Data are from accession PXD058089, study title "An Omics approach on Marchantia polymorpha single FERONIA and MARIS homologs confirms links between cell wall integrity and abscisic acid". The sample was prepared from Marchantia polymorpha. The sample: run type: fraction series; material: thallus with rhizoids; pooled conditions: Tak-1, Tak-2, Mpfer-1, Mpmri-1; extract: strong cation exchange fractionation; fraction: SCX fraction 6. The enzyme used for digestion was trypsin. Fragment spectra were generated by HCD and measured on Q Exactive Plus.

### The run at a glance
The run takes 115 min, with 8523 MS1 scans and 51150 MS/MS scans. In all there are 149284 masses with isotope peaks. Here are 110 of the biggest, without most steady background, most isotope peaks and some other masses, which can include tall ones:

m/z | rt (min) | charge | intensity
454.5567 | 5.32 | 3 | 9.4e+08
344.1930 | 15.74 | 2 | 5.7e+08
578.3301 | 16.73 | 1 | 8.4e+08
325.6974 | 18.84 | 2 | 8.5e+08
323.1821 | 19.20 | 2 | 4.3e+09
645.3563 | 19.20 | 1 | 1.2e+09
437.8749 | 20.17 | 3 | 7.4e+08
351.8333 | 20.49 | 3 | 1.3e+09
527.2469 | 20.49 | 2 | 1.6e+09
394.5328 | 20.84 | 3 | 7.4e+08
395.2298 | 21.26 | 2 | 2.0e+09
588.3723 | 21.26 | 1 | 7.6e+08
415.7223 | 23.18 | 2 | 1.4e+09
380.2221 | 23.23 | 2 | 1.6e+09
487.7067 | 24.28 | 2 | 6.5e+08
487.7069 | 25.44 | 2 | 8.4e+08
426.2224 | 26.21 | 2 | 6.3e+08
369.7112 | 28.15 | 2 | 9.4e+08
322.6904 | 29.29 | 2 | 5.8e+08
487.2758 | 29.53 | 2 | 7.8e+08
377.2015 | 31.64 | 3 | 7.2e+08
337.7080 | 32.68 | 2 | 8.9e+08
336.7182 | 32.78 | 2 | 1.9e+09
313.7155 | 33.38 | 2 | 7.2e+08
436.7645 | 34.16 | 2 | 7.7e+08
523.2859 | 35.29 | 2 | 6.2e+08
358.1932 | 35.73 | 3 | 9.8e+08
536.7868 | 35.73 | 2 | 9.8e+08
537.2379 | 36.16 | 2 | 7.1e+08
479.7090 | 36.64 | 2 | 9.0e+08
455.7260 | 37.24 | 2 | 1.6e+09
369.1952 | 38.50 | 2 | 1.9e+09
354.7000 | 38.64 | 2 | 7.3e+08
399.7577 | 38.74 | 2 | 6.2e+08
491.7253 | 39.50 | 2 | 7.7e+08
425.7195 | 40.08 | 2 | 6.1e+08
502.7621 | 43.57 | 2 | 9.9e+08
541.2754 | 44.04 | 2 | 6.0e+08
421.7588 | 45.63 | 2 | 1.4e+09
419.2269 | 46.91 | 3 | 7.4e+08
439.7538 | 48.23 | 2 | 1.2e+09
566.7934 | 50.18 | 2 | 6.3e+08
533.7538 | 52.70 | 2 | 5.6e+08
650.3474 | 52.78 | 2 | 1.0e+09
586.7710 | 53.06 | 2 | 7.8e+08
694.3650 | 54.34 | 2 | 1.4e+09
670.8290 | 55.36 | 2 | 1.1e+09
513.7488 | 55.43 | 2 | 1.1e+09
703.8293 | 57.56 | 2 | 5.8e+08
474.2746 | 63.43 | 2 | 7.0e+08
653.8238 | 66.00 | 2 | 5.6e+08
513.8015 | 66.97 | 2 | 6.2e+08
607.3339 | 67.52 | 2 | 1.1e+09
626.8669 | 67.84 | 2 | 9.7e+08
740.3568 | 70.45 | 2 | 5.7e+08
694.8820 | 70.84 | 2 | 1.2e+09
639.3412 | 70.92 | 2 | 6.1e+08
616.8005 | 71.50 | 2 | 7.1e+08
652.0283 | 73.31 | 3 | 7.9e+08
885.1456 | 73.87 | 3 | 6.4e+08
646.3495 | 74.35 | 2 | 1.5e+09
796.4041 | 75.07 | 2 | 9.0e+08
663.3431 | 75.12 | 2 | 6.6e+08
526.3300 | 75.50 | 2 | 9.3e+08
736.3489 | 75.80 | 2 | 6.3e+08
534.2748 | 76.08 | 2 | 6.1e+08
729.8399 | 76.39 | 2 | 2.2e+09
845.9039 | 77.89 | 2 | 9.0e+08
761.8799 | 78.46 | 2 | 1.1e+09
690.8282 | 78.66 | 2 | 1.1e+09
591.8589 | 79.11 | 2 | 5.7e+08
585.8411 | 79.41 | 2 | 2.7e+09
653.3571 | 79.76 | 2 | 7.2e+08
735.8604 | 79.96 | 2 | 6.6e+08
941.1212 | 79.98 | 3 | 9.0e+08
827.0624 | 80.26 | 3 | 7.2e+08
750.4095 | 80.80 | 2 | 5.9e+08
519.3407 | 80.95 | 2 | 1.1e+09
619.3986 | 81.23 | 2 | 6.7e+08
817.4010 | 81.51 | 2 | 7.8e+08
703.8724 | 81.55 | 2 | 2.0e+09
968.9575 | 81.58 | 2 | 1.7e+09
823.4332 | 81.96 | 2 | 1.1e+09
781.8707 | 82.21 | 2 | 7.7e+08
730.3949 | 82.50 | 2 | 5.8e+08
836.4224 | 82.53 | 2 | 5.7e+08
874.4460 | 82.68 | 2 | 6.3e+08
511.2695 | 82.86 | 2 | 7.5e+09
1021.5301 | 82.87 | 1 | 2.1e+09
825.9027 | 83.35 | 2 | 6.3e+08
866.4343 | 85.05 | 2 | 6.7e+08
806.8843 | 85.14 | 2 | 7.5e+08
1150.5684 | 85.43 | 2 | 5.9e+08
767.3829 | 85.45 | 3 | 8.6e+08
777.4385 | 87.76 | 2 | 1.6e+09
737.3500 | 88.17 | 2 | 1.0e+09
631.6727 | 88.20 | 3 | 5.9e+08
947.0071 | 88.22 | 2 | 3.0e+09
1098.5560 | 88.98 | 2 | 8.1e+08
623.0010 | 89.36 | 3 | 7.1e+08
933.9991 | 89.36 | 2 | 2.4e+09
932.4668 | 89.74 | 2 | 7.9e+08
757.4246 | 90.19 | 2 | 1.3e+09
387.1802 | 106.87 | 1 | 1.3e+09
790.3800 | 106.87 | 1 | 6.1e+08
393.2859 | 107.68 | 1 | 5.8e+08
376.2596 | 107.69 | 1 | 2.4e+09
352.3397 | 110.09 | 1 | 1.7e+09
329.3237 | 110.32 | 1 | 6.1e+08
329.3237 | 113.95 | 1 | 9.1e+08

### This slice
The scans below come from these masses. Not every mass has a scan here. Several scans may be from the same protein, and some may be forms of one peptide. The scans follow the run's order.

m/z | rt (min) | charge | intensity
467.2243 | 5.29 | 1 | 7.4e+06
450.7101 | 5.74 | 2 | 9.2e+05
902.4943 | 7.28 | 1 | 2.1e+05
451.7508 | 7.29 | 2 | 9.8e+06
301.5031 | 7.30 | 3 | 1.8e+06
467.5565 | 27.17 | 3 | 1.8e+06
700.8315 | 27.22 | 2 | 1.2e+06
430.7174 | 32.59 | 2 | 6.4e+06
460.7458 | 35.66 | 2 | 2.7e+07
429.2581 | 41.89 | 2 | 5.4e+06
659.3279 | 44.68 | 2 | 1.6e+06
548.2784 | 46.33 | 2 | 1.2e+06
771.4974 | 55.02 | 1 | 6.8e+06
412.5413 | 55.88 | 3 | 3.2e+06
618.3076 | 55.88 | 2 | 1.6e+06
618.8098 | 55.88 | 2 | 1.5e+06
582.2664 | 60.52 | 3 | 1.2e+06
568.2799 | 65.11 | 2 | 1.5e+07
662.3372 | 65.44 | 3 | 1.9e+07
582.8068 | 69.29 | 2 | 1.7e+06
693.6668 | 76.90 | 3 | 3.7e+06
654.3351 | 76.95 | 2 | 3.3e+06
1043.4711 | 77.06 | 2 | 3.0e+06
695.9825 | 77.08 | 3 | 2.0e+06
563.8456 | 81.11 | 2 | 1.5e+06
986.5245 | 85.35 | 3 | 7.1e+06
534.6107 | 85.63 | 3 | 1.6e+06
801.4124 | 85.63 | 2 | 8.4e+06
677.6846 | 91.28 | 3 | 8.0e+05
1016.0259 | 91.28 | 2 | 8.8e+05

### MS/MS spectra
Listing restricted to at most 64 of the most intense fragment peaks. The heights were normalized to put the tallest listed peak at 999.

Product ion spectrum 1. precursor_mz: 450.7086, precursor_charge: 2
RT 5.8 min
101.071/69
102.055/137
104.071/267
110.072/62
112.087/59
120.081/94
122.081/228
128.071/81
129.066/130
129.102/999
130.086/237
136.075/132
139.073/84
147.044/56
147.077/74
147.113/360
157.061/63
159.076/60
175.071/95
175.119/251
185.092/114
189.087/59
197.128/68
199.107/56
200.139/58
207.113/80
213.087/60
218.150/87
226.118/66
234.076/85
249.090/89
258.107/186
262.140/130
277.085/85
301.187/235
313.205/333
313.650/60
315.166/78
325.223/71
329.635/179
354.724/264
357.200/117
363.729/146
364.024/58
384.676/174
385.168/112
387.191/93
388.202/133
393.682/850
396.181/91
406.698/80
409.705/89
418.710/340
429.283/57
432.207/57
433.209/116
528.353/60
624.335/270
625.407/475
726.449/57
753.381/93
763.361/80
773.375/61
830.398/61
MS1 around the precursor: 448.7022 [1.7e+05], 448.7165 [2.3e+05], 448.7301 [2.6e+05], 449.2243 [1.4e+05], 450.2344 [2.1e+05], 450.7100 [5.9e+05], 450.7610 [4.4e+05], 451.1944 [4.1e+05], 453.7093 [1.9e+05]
Candidate sequences:
- M(ox)ESFKDK - 0.60
- anything else - 0.40
Peak assignments:
102.055 Imm-E
120.081 Imm-F
129.102 y1-H2O
130.086 y1-NH3
147.113 y1
213.087 b2-CH4SO
249.090 a2
262.140 y2
277.085 b2
418.710 precursor-CH4SO 2+
624.335 y5
753.381 y6
Likely also present: SSTPVKPGK, charge 2, m/z 450.76; its peaks: b2 175.071, y3 301.187, y4 429.283, y5 528.353, y6 625.407, y7 726.449

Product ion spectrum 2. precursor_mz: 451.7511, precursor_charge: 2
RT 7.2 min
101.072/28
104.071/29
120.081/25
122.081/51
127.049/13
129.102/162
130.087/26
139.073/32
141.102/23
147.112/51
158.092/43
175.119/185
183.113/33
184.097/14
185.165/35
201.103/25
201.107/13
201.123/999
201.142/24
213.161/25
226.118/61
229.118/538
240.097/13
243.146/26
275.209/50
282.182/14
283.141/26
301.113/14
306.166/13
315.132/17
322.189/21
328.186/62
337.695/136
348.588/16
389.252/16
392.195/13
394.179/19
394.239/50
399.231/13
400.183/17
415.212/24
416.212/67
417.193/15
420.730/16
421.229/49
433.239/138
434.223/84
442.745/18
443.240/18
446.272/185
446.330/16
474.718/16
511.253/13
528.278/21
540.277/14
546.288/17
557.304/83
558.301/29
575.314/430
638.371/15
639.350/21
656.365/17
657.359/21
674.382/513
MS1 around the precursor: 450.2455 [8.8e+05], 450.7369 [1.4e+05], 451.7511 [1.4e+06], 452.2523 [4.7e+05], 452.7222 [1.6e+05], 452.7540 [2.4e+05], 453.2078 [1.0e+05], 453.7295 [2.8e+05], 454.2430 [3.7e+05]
Candidate sequences:
- DLVEGNKK - 0.99
Peak assignments:
129.102 y1-H2O
130.087 y1-NH3
147.112 y1
185.165 int. LV-CO
201.123 a2
213.161 int. LV
229.118 b2
243.146 int. NK
275.209 y2
301.113 int. EGN
328.186 b3
337.695 y6 2+
389.252 y3
394.239 y7 2+
400.183 int. VEGN
442.745 precursor-H2O 2+
443.240 precursor-NH3 2+
446.272 y4
557.304 y5-H2O
575.314 y5
656.365 y6-H2O
657.359 y6-NH3
674.382 y6

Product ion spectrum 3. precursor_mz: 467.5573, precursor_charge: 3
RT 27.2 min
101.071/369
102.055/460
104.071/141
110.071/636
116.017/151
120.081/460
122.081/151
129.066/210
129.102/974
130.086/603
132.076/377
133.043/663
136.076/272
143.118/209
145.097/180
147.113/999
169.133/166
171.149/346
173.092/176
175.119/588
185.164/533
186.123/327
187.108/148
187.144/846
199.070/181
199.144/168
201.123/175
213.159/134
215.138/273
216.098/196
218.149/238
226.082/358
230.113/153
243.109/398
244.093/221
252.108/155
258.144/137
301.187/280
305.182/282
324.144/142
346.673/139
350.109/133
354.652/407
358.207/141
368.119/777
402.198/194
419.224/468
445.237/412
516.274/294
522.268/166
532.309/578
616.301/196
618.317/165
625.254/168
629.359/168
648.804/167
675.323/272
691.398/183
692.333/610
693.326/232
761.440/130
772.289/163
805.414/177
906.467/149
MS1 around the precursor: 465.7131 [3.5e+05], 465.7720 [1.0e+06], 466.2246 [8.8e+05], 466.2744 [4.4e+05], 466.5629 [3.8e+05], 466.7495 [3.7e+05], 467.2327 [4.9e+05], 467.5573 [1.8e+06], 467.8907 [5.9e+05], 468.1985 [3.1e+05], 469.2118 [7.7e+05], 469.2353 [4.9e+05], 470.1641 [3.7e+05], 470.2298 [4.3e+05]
Candidate sequences:
- NENHTLC(cam)LNSAK - 0.99
Peak assignments:
102.055 Imm-E
110.071 Imm-H
129.102 y1-H2O
130.086 y1-NH3
133.043 Imm-C(cam)
147.113 y1
201.123 y2-NH3
216.098 a2
218.149 y2
226.082 b2-H2O
244.093 b2
258.144 y5-NH3 2+
305.182 y3
346.673 y6 2+
402.198 y4-NH3
419.224 y4
522.268 y9 2+
532.309 y5
692.333 y6
805.414 y7
906.467 y8

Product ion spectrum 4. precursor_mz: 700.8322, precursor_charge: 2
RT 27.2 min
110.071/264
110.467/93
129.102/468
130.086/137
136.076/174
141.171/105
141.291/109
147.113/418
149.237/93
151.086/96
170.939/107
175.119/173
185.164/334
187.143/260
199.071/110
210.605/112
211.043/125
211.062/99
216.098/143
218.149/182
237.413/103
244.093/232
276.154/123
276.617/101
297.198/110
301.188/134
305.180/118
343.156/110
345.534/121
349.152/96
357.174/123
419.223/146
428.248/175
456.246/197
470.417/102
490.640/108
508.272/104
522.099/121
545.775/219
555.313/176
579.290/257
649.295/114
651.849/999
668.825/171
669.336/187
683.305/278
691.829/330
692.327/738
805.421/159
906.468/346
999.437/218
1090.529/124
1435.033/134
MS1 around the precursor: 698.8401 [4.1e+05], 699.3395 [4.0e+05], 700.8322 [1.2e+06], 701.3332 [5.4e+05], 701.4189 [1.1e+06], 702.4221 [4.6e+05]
The same neutral mass as scan 3, in a different charge state and at about the same time. The peaks in common include scan 3's b2, y1, y2, y3, y4, y7 and y8.
Candidate sequences:
- NENHTLC(cam)LNSAK - 0.99
Peak assignments:
110.071 Imm-H
129.102 y1-H2O
130.086 y1-NH3
147.113 y1
216.098 a2
218.149 y2
244.093 b2
305.180 y3
419.223 y4
579.290 y10 2+
691.829 precursor-H2O 2+
805.421 y7
906.468 y8

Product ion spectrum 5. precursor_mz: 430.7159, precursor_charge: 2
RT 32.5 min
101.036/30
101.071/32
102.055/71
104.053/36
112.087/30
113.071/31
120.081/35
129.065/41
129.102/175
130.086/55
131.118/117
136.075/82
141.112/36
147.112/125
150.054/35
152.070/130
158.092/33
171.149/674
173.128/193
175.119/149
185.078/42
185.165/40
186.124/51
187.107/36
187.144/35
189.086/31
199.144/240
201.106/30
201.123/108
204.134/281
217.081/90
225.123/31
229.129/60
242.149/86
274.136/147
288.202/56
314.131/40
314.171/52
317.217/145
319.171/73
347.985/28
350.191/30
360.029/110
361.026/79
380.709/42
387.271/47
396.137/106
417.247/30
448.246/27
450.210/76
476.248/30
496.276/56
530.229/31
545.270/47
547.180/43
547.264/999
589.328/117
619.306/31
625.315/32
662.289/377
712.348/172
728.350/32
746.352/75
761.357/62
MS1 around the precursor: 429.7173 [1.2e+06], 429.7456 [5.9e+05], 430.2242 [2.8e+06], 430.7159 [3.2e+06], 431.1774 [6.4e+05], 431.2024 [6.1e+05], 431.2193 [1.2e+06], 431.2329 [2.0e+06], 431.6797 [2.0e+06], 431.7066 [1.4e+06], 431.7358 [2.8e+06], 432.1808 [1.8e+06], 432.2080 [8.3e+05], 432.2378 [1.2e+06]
Candidate sequences:
- VVDPMSGR - 0.90
Peak assignments:
104.053 Imm-M
112.087 Imm-R-NH3
158.092 y1-NH3
171.149 a2
175.119 y1
199.144 b2
274.136 y5 2+
314.171 b3
319.171 y3
450.210 y4
547.264 y5
662.289 y6
761.357 y7

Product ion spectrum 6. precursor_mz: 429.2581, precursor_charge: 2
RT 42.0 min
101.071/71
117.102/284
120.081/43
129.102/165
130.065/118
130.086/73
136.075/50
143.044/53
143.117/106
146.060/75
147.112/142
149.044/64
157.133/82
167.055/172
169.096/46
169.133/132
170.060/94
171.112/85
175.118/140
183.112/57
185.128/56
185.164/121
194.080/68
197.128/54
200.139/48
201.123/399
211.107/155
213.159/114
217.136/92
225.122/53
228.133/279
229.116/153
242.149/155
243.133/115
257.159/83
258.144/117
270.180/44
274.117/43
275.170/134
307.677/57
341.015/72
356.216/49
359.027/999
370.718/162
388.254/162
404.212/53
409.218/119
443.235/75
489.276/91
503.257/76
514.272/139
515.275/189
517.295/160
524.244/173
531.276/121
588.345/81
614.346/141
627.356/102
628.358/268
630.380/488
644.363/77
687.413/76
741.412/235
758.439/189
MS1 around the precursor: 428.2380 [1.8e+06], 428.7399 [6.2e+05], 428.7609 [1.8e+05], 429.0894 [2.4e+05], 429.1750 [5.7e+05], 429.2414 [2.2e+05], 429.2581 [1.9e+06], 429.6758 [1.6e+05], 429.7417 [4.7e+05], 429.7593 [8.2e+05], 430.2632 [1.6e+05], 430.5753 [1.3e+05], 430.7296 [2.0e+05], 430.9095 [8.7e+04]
Candidate sequences:
- VQLELQK - 0.99
Peak assignments:
101.071 Imm-Q
129.102 y1-H2O
130.086 y1-NH3
147.112 y1
200.139 a2
211.107 b2-NH3
228.133 b2
257.159 y2-H2O
258.144 y2-NH3
275.170 y2
356.216 int. LEL
370.718 y6-H2O 2+
388.254 y3
517.295 y4
630.380 y5
741.412 y6-NH3
758.439 y6

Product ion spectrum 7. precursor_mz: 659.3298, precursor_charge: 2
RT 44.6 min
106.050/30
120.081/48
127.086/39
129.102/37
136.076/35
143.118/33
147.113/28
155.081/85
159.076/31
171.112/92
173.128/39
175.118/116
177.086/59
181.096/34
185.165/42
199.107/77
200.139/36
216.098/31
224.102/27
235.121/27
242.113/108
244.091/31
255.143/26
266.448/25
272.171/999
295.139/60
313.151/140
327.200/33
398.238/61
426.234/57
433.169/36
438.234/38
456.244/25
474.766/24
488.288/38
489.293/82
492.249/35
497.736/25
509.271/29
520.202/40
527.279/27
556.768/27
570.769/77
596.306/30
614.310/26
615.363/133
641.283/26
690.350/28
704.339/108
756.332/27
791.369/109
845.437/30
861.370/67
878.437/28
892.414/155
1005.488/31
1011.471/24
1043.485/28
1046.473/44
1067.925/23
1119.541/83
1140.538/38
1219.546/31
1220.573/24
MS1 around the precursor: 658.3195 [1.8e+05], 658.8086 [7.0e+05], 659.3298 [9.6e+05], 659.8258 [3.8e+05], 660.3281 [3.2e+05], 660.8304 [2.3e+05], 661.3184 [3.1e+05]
Candidate sequences:
- PTNLTSPGYDPR - 0.90
Peak assignments:
127.086 int. PG-CO
136.076 Imm-Y
155.081 int. PG
171.112 a2
175.118 y1
181.096 b2-H2O
199.107 b2
216.098 int. TN
224.102 int. SPG-H2O
242.113 int. SPG
255.143 y2-NH3
272.171 y2
295.139 b3-H2O
313.151 b3
398.238 a4
426.234 b4
433.169 int. PGYD
509.271 b5-H2O
527.279 b5
596.306 b6-H2O
614.310 b6
704.339 y6
791.369 y7
892.414 y8
1005.488 y9
1046.473 b10
1119.541 y10
1220.573 y11

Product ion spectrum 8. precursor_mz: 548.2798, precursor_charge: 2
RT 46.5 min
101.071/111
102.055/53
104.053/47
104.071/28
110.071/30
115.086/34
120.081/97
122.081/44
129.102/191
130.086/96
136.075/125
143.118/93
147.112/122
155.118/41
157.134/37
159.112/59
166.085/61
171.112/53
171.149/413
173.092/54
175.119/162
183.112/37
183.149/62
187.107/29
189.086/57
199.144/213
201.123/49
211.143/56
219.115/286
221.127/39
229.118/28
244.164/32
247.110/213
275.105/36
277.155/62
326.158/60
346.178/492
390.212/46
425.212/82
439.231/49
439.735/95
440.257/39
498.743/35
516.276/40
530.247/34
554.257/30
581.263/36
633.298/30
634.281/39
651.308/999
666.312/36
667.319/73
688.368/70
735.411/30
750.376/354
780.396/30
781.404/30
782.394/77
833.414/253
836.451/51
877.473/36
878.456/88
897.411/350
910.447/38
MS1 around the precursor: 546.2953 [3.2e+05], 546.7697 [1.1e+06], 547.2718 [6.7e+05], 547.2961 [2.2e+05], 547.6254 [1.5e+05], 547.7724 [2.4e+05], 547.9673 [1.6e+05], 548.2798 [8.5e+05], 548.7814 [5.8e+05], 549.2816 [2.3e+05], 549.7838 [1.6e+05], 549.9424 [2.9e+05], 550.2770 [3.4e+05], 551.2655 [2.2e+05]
Candidate sequences:
- VVM(ox)VPESYR - 0.99
Peak assignments:
102.055 Imm-E
104.053 Imm-M
136.075 Imm-Y
171.149 a2
175.119 y1
199.144 b2
219.115 int. VM(ox)-CO
247.110 int. VM(ox)
326.158 y5 2+
346.178 b3
425.212 y3
498.743 y8 2+
516.276 precursor-CH4SO 2+
554.257 y4
633.298 y5-H2O
634.281 y5-NH3
651.308 y5
750.376 y6
833.414 y7-CH4SO
897.411 y7

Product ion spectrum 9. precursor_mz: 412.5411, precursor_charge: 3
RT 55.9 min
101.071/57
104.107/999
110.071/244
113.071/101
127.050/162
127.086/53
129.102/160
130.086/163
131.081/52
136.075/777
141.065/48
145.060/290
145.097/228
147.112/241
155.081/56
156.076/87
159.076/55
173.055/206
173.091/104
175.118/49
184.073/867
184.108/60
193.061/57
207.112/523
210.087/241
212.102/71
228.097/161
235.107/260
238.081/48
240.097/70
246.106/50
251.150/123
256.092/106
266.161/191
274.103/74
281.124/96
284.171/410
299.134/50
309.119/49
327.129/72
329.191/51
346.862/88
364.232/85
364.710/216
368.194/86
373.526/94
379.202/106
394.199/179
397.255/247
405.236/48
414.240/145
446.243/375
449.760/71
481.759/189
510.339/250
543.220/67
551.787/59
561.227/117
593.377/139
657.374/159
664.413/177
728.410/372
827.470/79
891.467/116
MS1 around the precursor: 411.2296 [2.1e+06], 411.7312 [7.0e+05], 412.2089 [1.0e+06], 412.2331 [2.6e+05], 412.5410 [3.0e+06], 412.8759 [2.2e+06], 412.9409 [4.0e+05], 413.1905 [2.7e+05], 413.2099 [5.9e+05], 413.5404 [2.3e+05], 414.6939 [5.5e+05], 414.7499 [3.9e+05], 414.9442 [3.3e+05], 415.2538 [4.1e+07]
Candidate sequences:
- DGTAYAM(ox)LLHK - 0.99
Peak assignments:
110.071 Imm-H
129.102 y1-H2O
130.086 y1-NH3
131.081 int. GT-CO
136.075 Imm-Y
141.065 int. GT-H2O
145.060 a2
145.097 int. TA-CO
147.112 y1
155.081 int. TA-H2O
159.076 int. GT
173.055 b2
173.091 int. TA
207.112 int. AY-CO
235.107 int. AY
246.106 a3
251.150 int. LH
256.092 b3-H2O
266.161 y2-H2O
274.103 b3
284.171 y2
327.129 b4-H2O
329.191 y5 2+
364.232 int. LLH
364.710 y6 2+
397.255 y3
414.240 y7-CH4SO 2+
446.243 y7 2+
449.760 y8-CH4SO 2+
481.759 y8 2+
510.339 y4
551.787 y10-H2O 2+
561.227 b6-H2O
593.377 y5-CH4SO
657.374 y5
664.413 y6-CH4SO
728.410 y6
827.470 y7-CH4SO
891.467 y7

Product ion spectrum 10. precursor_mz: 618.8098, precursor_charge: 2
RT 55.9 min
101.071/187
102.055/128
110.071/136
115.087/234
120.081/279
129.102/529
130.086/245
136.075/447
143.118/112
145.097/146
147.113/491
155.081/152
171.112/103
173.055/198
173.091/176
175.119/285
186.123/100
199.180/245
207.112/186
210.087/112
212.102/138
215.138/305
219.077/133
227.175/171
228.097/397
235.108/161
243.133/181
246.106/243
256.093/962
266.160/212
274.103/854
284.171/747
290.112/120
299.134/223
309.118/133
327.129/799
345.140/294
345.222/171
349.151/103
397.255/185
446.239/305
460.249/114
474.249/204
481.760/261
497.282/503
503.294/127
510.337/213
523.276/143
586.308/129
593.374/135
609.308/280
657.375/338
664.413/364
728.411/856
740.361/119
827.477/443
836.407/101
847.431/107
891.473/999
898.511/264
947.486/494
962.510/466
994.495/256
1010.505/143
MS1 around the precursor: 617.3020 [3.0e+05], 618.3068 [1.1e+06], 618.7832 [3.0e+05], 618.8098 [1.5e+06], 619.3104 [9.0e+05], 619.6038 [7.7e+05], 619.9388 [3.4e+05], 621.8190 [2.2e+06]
Candidate sequences:
- DGTAYAM(ox)LLHK as its M+1 isotope - 0.99
Peak assignments:
110.071 Imm-H
129.102 y1-H2O
130.086 y1-NH3
136.075 Imm-Y
145.097 int. TA-CO
147.113 y1
155.081 int. TA-H2O
173.055 b2
173.091 int. TA
199.180 int. LL-CO
207.112 int. AY-CO
219.077 int. AM(ox)
227.175 int. LL
235.108 int. AY
246.106 a3
256.093 b3-H2O
266.160 y2-H2O
274.103 b3
284.171 y2
327.129 b4-H2O
345.140 b4
397.255 y3
446.239 y7 2+
481.760 y8 2+
510.337 y4
523.276 y9-H2O 2+
586.308 precursor-CH4SO 2+
593.374 y5-CH4SO
657.375 y5
664.413 y6-CH4SO
728.411 y6
827.477 y7-CH4SO
891.473 y7
898.511 y8-CH4SO
962.510 y8

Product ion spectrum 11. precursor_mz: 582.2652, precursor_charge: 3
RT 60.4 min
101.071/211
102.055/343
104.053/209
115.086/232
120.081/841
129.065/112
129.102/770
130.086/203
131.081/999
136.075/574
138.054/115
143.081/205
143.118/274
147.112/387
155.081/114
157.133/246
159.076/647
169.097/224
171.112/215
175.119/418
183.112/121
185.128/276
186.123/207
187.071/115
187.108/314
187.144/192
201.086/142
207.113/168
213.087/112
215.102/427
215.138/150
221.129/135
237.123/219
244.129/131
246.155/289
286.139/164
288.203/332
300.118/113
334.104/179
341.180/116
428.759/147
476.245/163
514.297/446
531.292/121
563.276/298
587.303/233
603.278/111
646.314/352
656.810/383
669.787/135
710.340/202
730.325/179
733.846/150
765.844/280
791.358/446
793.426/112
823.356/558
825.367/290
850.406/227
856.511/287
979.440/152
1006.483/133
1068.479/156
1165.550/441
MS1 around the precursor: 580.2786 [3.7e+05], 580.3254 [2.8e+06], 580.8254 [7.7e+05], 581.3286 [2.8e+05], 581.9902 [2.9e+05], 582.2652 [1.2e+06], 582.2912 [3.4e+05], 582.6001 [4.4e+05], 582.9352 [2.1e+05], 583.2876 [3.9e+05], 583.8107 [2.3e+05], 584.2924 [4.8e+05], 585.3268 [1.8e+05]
Candidate sequences:
- VDAM(ox)FPDKDFSTEAR - 0.99
Peak assignments:
102.055 Imm-E
104.053 Imm-M
120.081 Imm-F
175.119 y1
187.108 a2
215.102 b2
246.155 y2
286.139 b3
334.104 int. DAM(ox)
341.180 int. PDK
476.245 y4
563.276 y5
603.278 int. PDKDF
656.810 y11 2+
710.340 y6
730.325 y12 2+
733.846 y13-CH4SO 2+
765.844 y13 2+
791.358 y14-CH4SO 2+
823.356 y14 2+
825.367 y7
1068.479 y9
1165.550 y10

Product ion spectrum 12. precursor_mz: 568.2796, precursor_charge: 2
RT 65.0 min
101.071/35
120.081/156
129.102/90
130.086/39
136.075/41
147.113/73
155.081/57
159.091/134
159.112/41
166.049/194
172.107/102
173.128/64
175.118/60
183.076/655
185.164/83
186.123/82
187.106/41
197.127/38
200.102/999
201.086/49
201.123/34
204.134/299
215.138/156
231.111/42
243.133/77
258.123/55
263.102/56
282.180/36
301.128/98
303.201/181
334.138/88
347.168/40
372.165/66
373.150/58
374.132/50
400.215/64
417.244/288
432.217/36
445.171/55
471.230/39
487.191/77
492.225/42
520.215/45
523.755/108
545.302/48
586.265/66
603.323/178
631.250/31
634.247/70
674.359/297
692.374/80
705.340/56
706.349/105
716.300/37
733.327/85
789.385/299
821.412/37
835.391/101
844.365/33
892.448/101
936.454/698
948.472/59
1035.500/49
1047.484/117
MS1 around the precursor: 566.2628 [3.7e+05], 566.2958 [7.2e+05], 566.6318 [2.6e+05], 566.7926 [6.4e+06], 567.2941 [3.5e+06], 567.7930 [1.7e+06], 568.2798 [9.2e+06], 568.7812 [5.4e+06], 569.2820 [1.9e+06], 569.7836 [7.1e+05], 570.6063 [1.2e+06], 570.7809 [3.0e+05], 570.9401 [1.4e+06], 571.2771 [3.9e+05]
Candidate sequences:
- AQFDAWNVGK - 0.99
Peak assignments:
101.071 Imm-Q
120.081 Imm-F
129.102 y1-H2O
130.086 y1-NH3
147.113 y1
159.091 Imm-W
172.107 a2
183.076 b2-NH3
186.123 y2-H2O
187.106 y2-NH3
200.102 b2
204.134 y2
258.123 int. AW
263.102 int. FD
301.128 int. WN
303.201 y3
334.138 int. FDA
347.168 b3
372.165 int. AWN
373.150 int. DAW
400.215 y4-NH3
417.244 y4
445.171 b4-NH3
471.230 int. AWNV
487.191 int. DAWN
520.215 int. FDAW
523.755 y9-H2O 2+
603.323 y5
674.359 y6
789.385 y7
936.454 y8
1047.484 y9-NH3
Likely also present: EIAEFIQER, charge 2, m/z 567.79; its peaks: y1 175.118, b2 243.133, y3 432.217, y4 545.302, y5 692.374, y6 821.412, y7 892.448

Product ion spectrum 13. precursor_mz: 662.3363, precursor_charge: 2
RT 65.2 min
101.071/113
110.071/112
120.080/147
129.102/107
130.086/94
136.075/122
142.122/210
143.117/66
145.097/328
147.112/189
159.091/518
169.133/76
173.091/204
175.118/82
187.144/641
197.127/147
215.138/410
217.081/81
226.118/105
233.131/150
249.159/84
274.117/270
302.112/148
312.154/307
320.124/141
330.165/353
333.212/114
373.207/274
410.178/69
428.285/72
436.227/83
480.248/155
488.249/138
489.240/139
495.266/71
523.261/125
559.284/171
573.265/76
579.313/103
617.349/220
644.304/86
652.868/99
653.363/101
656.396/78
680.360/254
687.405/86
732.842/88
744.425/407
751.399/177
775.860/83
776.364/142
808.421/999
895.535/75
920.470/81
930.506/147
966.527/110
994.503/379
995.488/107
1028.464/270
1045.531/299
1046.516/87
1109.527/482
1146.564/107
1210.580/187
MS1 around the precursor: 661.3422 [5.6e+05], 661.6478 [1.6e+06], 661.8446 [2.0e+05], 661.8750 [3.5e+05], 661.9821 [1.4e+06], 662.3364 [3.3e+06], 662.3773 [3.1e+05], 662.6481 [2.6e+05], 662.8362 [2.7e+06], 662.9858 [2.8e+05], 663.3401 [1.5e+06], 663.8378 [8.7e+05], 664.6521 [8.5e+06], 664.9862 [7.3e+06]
Candidate sequences:
- ITDWGATVM(ox)SVK - 0.99
Peak assignments:
129.102 y1-H2O
130.086 y1-NH3
145.097 int. AT-CO
147.112 y1
159.091 Imm-W
173.091 int. AT
187.144 a2
197.127 b2-H2O
215.138 b2
217.081 int. TD
274.117 int. DW-CO
302.112 int. DW
312.154 b3-H2O
330.165 b3
333.212 y3
480.248 y4
489.240 y9-NH3 2+
573.265 b5
579.313 y5
644.304 b6
680.360 y6
687.405 y7-CH4SO
744.425 y8-CH4SO
751.399 y7
808.421 y8
930.506 y9-CH4SO
994.503 y9
1045.531 y10-CH4SO
1109.527 y10
1210.580 y11

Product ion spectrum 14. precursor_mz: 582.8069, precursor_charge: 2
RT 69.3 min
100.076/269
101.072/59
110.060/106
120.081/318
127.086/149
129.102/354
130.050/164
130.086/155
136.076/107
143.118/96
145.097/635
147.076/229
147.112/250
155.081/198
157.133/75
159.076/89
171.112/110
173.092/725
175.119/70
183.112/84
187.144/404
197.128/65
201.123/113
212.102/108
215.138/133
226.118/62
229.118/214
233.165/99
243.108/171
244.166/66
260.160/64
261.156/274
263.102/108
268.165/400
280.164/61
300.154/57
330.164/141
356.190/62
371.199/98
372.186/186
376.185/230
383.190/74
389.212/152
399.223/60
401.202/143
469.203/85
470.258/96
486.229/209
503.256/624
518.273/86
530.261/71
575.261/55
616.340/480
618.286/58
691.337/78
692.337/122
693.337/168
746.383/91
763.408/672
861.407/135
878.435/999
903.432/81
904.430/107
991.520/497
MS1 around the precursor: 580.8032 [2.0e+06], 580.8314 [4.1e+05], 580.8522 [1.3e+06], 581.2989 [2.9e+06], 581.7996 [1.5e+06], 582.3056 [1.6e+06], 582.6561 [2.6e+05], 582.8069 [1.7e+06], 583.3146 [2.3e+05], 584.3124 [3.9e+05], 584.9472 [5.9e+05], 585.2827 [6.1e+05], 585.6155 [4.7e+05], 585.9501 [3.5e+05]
Candidate sequences:
- ATLDFLNQNK as its M+1 isotope - 0.99
Peak assignments:
101.072 Imm-Q
120.081 Imm-F
129.102 y1-H2O
130.086 y1-NH3
145.097 a2
147.112 y1
155.081 b2-H2O
173.092 b2
187.144 int. TL-CO
197.128 int. TL-H2O
201.123 int. LD-CO
215.138 int. TL
229.118 int. LD
243.108 int. NQ
261.156 y2
263.102 int. DF
268.165 b3-H2O
330.164 int. TLD
356.190 int. LNQ
372.186 y3-NH3
376.185 int. LDF
383.190 b4-H2O
389.212 y3
401.202 b4
486.229 y4-NH3
503.256 y4
530.261 b5-H2O
616.340 y5
746.383 y6-NH3
763.408 y6
861.407 y7-NH3
878.435 y7
991.520 y8

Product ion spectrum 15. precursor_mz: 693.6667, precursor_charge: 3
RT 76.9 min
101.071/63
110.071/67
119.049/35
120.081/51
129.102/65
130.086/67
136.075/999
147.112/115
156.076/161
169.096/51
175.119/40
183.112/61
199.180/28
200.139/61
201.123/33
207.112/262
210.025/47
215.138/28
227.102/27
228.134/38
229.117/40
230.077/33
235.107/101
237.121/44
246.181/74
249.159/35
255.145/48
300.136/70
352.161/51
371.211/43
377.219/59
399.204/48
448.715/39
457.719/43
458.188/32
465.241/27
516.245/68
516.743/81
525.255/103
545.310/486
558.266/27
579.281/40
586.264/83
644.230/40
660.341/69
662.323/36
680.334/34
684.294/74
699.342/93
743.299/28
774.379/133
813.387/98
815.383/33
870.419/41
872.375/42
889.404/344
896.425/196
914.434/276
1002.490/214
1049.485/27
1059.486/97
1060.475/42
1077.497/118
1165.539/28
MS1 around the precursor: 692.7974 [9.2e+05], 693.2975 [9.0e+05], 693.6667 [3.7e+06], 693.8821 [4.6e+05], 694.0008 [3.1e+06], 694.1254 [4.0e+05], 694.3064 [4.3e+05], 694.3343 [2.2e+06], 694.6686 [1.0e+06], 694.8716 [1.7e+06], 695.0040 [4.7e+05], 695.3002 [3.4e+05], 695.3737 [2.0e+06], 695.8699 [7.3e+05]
Candidate sequences:
- AYVDHINTYLDNDPAMVK - 0.99
Peak assignments:
110.071 Imm-H
129.102 y1-H2O
130.086 y1-NH3
136.075 Imm-Y
147.112 y1
169.096 int. PA
200.139 int. IN-CO
201.123 int. LD-CO
207.112 a2
228.134 int. IN
229.117 int. LD
230.077 int. DN
235.107 b2
246.181 y2
300.136 int. PAM
352.161 int. VDH
377.219 y3
399.204 int. PAMV
448.715 b8-H2O 2+
457.719 b8 2+
458.188 int. LDND
465.241 int. VDHI
545.310 y5
558.266 a5
586.264 b5
660.341 y6
699.342 b6
774.379 y7
813.387 b7
872.375 y8-NH3
889.404 y8
896.425 b8-H2O
914.434 b8
1002.490 y9
1059.486 b9-H2O
1060.475 b9-NH3
1077.497 b9

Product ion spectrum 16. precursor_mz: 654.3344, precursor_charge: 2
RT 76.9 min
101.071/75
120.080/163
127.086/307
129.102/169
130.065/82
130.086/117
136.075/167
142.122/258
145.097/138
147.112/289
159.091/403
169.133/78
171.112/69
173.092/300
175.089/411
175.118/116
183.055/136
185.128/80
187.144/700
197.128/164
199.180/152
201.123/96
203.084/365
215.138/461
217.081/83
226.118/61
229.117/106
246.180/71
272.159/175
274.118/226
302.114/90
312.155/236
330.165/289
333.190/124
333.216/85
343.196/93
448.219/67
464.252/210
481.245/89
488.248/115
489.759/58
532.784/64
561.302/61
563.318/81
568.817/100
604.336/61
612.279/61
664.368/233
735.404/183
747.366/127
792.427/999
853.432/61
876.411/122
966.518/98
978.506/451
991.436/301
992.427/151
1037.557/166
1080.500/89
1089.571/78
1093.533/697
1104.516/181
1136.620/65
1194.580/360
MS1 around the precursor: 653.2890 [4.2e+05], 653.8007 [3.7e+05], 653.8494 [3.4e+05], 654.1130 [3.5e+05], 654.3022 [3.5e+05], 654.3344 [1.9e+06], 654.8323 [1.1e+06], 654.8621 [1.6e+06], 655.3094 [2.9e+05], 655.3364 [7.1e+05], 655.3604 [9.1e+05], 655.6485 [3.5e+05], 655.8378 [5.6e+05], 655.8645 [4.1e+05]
Against scan 13, the neutral mass is about 16.00 Da lighter. Shared peaks include that scan's b2, b3, y1 and y3. Moved by the same mass: scan 13's y4 to 464.252, y5 to 563.318, y6 to 664.368, y7 to 735.404, y8 to 792.427.
Candidate sequences:
- ITDWGATVMSVK - 0.99
Peak assignments:
129.102 y1-H2O
130.086 y1-NH3
145.097 int. AT-CO
147.112 y1
159.091 Imm-W
173.092 int. AT
187.144 a2
197.128 b2-H2O
201.123 int. TV
215.138 b2
217.081 int. TD
246.180 y2
272.159 int. ATV
274.118 int. DW-CO
302.114 int. DW
312.155 b3-H2O
330.165 b3
333.216 y3
464.252 y4
481.245 y9-NH3 2+
489.759 y9 2+
563.318 y5
664.368 y6
735.404 y7
792.427 y8
978.506 y9
1093.533 y10
1194.580 y11

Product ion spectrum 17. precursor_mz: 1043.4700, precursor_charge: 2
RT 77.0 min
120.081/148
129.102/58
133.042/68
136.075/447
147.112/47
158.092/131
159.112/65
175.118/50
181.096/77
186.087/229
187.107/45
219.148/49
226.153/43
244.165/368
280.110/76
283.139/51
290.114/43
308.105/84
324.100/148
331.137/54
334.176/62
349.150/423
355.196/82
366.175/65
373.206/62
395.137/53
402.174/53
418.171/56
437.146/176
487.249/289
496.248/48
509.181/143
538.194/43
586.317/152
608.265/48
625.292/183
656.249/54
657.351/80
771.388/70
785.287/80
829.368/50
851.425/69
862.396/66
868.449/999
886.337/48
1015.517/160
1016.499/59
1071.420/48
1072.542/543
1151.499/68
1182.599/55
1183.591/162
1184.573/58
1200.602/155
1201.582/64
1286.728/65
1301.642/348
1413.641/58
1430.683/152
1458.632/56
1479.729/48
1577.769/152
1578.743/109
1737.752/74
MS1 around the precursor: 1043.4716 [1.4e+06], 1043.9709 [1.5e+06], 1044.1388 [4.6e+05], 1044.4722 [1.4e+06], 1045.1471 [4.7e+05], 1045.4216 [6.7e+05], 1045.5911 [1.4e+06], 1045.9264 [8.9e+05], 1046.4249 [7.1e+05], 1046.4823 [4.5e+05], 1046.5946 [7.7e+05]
Candidate sequences:
- NAYC(cam)FETQGFPNAVNEPK - 0.99
Peak assignments:
120.081 Imm-F
129.102 y1-H2O
133.042 Imm-C(cam)
136.075 Imm-Y
147.112 y1
158.092 a2
186.087 b2
226.153 y2-H2O
244.165 y2
280.110 int. C(cam)F-CO
283.139 int. PNA
308.105 int. C(cam)F
324.100 int. YC(cam)
331.137 b3-H2O
349.150 b3
355.196 y3-H2O
373.206 y3
395.137 int. AYC(cam)
437.146 int. C(cam)FE
487.249 y4
496.248 int. PNAVN
509.181 b4
538.194 int. C(cam)FET
586.317 y5
625.292 int. PNAVNE
656.249 b5
657.351 y6
785.287 b6
851.425 y8-NH3
868.449 y8
886.337 b7
1015.517 y9
1071.420 b9
1072.542 y10
1200.602 y11
1301.642 y12
1430.683 y13

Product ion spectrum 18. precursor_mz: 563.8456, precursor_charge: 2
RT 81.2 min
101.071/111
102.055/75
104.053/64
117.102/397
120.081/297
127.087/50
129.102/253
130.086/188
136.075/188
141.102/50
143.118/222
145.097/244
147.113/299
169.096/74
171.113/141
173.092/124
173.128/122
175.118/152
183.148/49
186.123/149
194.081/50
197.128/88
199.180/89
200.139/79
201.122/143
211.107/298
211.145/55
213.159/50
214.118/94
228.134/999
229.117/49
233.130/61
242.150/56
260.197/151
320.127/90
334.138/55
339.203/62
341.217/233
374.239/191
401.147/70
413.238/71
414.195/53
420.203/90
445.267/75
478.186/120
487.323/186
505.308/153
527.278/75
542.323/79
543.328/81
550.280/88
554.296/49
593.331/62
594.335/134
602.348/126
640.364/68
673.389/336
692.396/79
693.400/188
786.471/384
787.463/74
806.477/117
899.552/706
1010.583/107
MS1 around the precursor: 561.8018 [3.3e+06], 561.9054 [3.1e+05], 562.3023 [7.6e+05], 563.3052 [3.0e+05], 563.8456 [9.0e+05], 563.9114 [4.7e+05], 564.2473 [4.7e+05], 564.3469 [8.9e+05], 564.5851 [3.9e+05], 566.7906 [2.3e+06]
Candidate sequences:
- VQLLADINLK - 0.99
Peak assignments:
101.071 Imm-Q
129.102 y1-H2O
130.086 y1-NH3
147.113 y1
200.139 a2
201.122 int. DI-CO
211.107 b2-NH3
228.134 b2
229.117 int. DI
242.150 int. QL
260.197 y2
341.217 b3
374.239 y3
413.238 int. LLAD
414.195 int. ADIN
487.323 y4
505.308 y9-H2O 2+
602.348 y5
640.364 b6
673.389 y6
786.471 y7
899.552 y8
1010.583 y9-NH3

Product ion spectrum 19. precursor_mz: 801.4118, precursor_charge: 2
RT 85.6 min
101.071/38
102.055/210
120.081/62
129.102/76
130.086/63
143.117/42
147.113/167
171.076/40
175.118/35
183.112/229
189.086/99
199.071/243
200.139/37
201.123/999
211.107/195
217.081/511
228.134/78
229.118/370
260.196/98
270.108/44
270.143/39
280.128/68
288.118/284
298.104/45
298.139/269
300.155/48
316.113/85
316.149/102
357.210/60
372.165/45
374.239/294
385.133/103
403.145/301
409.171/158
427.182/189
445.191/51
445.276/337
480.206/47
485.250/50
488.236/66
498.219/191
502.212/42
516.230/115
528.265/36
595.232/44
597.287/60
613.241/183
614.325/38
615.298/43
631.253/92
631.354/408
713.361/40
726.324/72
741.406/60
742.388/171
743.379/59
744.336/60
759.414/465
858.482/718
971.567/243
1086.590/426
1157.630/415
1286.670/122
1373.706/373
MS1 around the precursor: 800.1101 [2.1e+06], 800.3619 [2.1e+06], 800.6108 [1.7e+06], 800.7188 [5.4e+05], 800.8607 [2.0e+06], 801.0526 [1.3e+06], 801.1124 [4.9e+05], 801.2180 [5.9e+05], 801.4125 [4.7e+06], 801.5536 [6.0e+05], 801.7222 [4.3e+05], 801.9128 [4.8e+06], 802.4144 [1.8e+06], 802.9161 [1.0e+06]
Candidate sequences:
- EVSEADIVQWANLK - 0.99
Peak assignments:
101.071 Imm-Q
102.055 a1
129.102 y1-H2O
130.086 y1-NH3
147.113 y1
189.086 int. SE-CO
199.071 int. SE-H2O
200.139 int. VQ-CO
201.123 a2
211.107 b2-H2O
217.081 int. SE
228.134 int. VQ
229.118 b2
260.196 y2
270.108 int. SEA-H2O
288.118 int. SEA
298.104 int. EAD-H2O
298.139 b3-H2O
300.155 int. ADI
316.113 int. EAD
316.149 b3
357.210 y3-NH3
372.165 int. WAN
374.239 y3
403.145 int. SEAD
427.182 b4-H2O
445.191 b4
445.276 y4
485.250 int. VQWA
488.236 a5
498.219 b5-H2O
516.230 b5
613.241 b6-H2O
614.325 y5-NH3
631.253 b6
631.354 y5
726.324 b7-H2O
742.388 y6-NH3
744.336 b7
759.414 y6
858.482 y7
971.567 y8
1086.590 y9
1157.630 y10
1286.670 y11
1373.706 y12

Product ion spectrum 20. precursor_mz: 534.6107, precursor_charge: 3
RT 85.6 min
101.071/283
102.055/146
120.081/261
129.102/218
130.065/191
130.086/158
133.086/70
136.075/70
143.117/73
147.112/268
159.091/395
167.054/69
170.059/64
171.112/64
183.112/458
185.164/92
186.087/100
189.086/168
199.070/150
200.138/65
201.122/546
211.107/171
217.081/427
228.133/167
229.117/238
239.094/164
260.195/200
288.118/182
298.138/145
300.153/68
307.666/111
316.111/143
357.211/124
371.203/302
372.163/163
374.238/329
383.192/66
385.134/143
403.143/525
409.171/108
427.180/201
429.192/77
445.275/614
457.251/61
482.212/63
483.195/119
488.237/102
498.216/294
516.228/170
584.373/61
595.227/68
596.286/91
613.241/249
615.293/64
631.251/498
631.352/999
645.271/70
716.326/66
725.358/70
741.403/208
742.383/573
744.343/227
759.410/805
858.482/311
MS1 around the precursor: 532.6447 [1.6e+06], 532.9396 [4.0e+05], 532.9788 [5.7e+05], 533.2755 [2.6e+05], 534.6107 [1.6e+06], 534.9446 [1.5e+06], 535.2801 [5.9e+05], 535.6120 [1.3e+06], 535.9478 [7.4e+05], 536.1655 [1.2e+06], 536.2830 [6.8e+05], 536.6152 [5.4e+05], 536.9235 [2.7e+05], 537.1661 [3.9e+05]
Same neutral mass as scan 19, in a different charge state and at about the same time. Recurring here: that scan's b7, y1, y2, y3, y4, y5, y6 and y7.
Candidate sequences:
- EVSEADIVQWANLK - 0.99
Peak assignments:
101.071 Imm-Q
102.055 a1
129.102 y1-H2O
130.086 y1-NH3
147.112 y1
159.091 Imm-W
186.087 int. AN
189.086 int. SE-CO
199.070 int. SE-H2O
200.138 int. VQ-CO
201.122 a2
211.107 b2-H2O
217.081 int. SE
228.133 int. VQ
229.117 b2
260.195 y2
288.118 int. SEA
298.138 b3-H2O
300.153 int. ADI
307.666 y5-NH3 2+
316.111 int. EAD
357.211 y3-NH3
372.163 int. WAN
374.238 y3
403.143 int. SEAD
427.180 b4-H2O
429.192 int. EADI
445.275 y4
498.216 b5-H2O
516.228 b5
613.241 b6-H2O
631.251 b6
631.352 y5
742.383 y6-NH3
744.343 b7
759.410 y6
858.482 y7

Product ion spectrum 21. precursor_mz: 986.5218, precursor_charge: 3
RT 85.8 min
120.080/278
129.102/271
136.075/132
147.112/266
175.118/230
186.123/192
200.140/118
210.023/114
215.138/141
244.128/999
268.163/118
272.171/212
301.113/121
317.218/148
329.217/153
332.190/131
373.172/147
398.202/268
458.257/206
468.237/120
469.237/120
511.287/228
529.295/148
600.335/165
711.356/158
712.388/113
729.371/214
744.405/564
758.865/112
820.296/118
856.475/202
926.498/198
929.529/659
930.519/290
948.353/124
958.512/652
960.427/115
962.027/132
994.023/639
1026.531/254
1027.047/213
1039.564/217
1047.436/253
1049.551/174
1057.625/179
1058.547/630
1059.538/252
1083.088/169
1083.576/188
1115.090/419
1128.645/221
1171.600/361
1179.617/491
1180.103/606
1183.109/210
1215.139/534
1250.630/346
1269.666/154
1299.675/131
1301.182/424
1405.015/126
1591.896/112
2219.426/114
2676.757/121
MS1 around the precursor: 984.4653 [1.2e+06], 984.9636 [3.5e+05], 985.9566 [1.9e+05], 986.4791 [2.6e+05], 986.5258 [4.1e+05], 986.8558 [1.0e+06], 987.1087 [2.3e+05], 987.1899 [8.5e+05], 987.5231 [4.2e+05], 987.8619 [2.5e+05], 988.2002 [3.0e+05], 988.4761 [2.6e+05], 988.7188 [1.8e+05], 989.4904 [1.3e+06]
Candidate sequences:
- SGVITAAELEAGM(ox)ENLNLAKPLTTAEVAK - 0.99
Peak assignments:
129.102 y1-H2O
147.112 y1
200.140 y2-H2O
215.138 int. IT
244.128 b3
317.218 y3
373.172 int. TAAE
458.257 b5
511.287 b6-H2O
529.295 b6
600.335 b7
711.356 b8-H2O
729.371 b8
856.475 y16 2+
929.529 y9
958.512 y18 2+
962.027 y19-CH4SO 2+
994.023 y19 2+
1049.551 y20-H2O 2+
1057.625 y10
1058.547 y20 2+
1083.088 y21-CH4SO 2+
1115.090 y21 2+
1128.645 y11
1179.617 y22 2+
1215.139 y23 2+
1250.630 y24 2+
1301.182 y25 2+

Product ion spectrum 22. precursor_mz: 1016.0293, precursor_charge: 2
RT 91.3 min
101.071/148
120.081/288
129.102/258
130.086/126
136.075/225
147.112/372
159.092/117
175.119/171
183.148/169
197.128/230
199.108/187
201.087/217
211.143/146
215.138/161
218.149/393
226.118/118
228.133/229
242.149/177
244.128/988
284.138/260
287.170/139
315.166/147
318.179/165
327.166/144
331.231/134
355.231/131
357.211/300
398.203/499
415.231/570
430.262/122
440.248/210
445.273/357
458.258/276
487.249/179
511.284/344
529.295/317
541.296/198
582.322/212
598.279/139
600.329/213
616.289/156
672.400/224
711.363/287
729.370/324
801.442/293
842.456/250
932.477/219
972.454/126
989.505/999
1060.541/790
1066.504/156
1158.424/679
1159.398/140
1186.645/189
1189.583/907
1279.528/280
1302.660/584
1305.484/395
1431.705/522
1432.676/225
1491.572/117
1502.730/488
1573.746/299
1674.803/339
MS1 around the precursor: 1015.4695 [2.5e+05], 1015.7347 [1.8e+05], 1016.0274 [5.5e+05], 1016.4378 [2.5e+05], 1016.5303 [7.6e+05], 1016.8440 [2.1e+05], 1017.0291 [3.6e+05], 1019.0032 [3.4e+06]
Relative to scan 21, the neutral mass is about 926.50 Da lighter. The peaks in common include that scan's b3, b5, b6, b7, b8 and y1.
Candidate sequences:
- SGVITAAELEAGMENLNLAK - 0.99
Peak assignments:
129.102 y1-H2O
130.086 y1-NH3
147.112 y1
197.128 int. IT-H2O
201.087 int. AE
215.138 int. IT
218.149 y2
226.118 b3-H2O
228.133 int. NL
244.128 b3
331.231 y3
357.211 b4
430.262 a5
440.248 b5-H2O
445.273 y4
458.258 b5
511.284 b6-H2O
529.295 b6
582.322 b7-H2O
600.329 b7
672.400 y6
711.363 b8-H2O
729.370 b8
801.442 y7
842.456 b9
932.477 y8
989.505 y9
1060.541 y10
1189.583 y11
1302.660 y12
1431.705 y13
1502.730 y14

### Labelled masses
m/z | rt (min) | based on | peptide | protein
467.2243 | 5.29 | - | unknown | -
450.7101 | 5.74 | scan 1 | M(ox)ESFKDK (uncertain) | Calponin-homology (CH) domain-containing protein (A0AAF6AUV8), if the peptide is right
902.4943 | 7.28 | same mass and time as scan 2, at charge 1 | DLVEGNKK | Calponin-homology (CH) domain-containing protein (A0AAF6AUV8)
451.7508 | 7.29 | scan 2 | DLVEGNKK | Calponin-homology (CH) domain-containing protein (A0AAF6AUV8)
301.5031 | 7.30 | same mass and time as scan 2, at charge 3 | DLVEGNKK | Calponin-homology (CH) domain-containing protein (A0AAF6AUV8)
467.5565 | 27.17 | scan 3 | NENHTLC(cam)LNSAK | Calponin-homology (CH) domain-containing protein (A0AAF6AUV8)
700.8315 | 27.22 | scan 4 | NENHTLC(cam)LNSAK | Calponin-homology (CH) domain-containing protein (A0AAF6AUV8)
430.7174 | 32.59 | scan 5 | VVDPMSGR | Aldose 1-epimerase (A0A176WMQ1)
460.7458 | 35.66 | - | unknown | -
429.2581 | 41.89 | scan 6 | VQLELQK | Calponin-homology (CH) domain-containing protein (A0AAF6AUV8)
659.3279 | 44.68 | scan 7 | PTNLTSPGYDPR | Nudix hydrolase domain-containing protein (A0A176W185)
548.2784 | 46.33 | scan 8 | VVM(ox)VPESYR | Nudix hydrolase domain-containing protein (A0A176W185)
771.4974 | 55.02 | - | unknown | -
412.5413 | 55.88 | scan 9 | DGTAYAM(ox)LLHK | Calponin-homology (CH) domain-containing protein (A0AAF6AUV8)
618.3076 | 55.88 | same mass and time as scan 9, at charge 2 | DGTAYAM(ox)LLHK | Calponin-homology (CH) domain-containing protein (A0AAF6AUV8)
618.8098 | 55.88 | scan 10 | DGTAYAM(ox)LLHK as its M+1 isotope | Calponin-homology (CH) domain-containing protein (A0AAF6AUV8)
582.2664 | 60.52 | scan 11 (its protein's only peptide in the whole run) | VDAM(ox)FPDKDFSTEAR | AP-5 complex subunit zeta-1 (A0A176WIW2) (rests on one peptide)
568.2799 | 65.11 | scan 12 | AQFDAWNVGK | Calponin-homology (CH) domain-containing protein (A0AAF6AUV8)
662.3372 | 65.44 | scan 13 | ITDWGATVM(ox)SVK | Aldose 1-epimerase (A0A176WMQ1)
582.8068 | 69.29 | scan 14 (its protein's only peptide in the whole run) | ATLDFLNQNK as its M+1 isotope | AP-5 complex subunit zeta-1 (A0A176WIW2) (rests on one peptide)
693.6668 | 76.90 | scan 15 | AYVDHINTYLDNDPAMVK | Calponin-homology (CH) domain-containing protein (A0AAF6AUV8)
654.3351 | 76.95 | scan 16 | ITDWGATVMSVK | Aldose 1-epimerase (A0A176WMQ1)
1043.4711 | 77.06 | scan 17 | NAYC(cam)FETQGFPNAVNEPK | Aldose 1-epimerase (A0A176WMQ1)
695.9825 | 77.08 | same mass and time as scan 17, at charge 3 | NAYC(cam)FETQGFPNAVNEPK | Aldose 1-epimerase (A0A176WMQ1)
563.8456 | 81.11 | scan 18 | VQLLADINLK | Calponin-homology (CH) domain-containing protein (A0AAF6AUV8)
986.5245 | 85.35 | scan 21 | SGVITAAELEAGM(ox)ENLNLAKPLTTAEVAK | Calponin-homology (CH) domain-containing protein (A0AAF6AUV8)
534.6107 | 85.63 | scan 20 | EVSEADIVQWANLK | Calponin-homology (CH) domain-containing protein (A0AAF6AUV8)
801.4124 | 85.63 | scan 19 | EVSEADIVQWANLK | Calponin-homology (CH) domain-containing protein (A0AAF6AUV8)
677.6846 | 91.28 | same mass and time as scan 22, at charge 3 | SGVITAAELEAGMENLNLAK | Calponin-homology (CH) domain-containing protein (A0AAF6AUV8)
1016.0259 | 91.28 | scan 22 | SGVITAAELEAGMENLNLAK | Calponin-homology (CH) domain-containing protein (A0AAF6AUV8)

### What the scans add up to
- Scans 2, 3, 4, 6, 9, 10, 12, 15, 18, 19, 20, 21 and 22: 10 peptides of Calponin-homology (CH) domain-containing protein (Mp_1g27470, A0AAF6AUV8). These scans cover residues 28-66, 87-93, 126-143, 193-204, 236-245, 298-308, 476-483 and 510-523 of its 702 residues. Scan 1 may belong here too.
- Scans 5, 13, 16 and 17: 3 peptides of Aldose 1-epimerase (AXG93_1921s1100, A0A176WMQ1). These scans cover residues 234-245, 476-483 and 516-533 of its 556 residues.
- Scans 7 and 8: 2 peptides of Nudix hydrolase domain-containing protein (AXG93_4324s1400, A0A176W185). These scans cover residues 213-224 and 447-455 of its 546 residues.
- Scans 11 and 14: 2 peptides of AP-5 complex subunit zeta-1 (AXG93_786s1020, A0A176WIW2). These scans cover residues 128-137 and 348-362 of its 589 residues.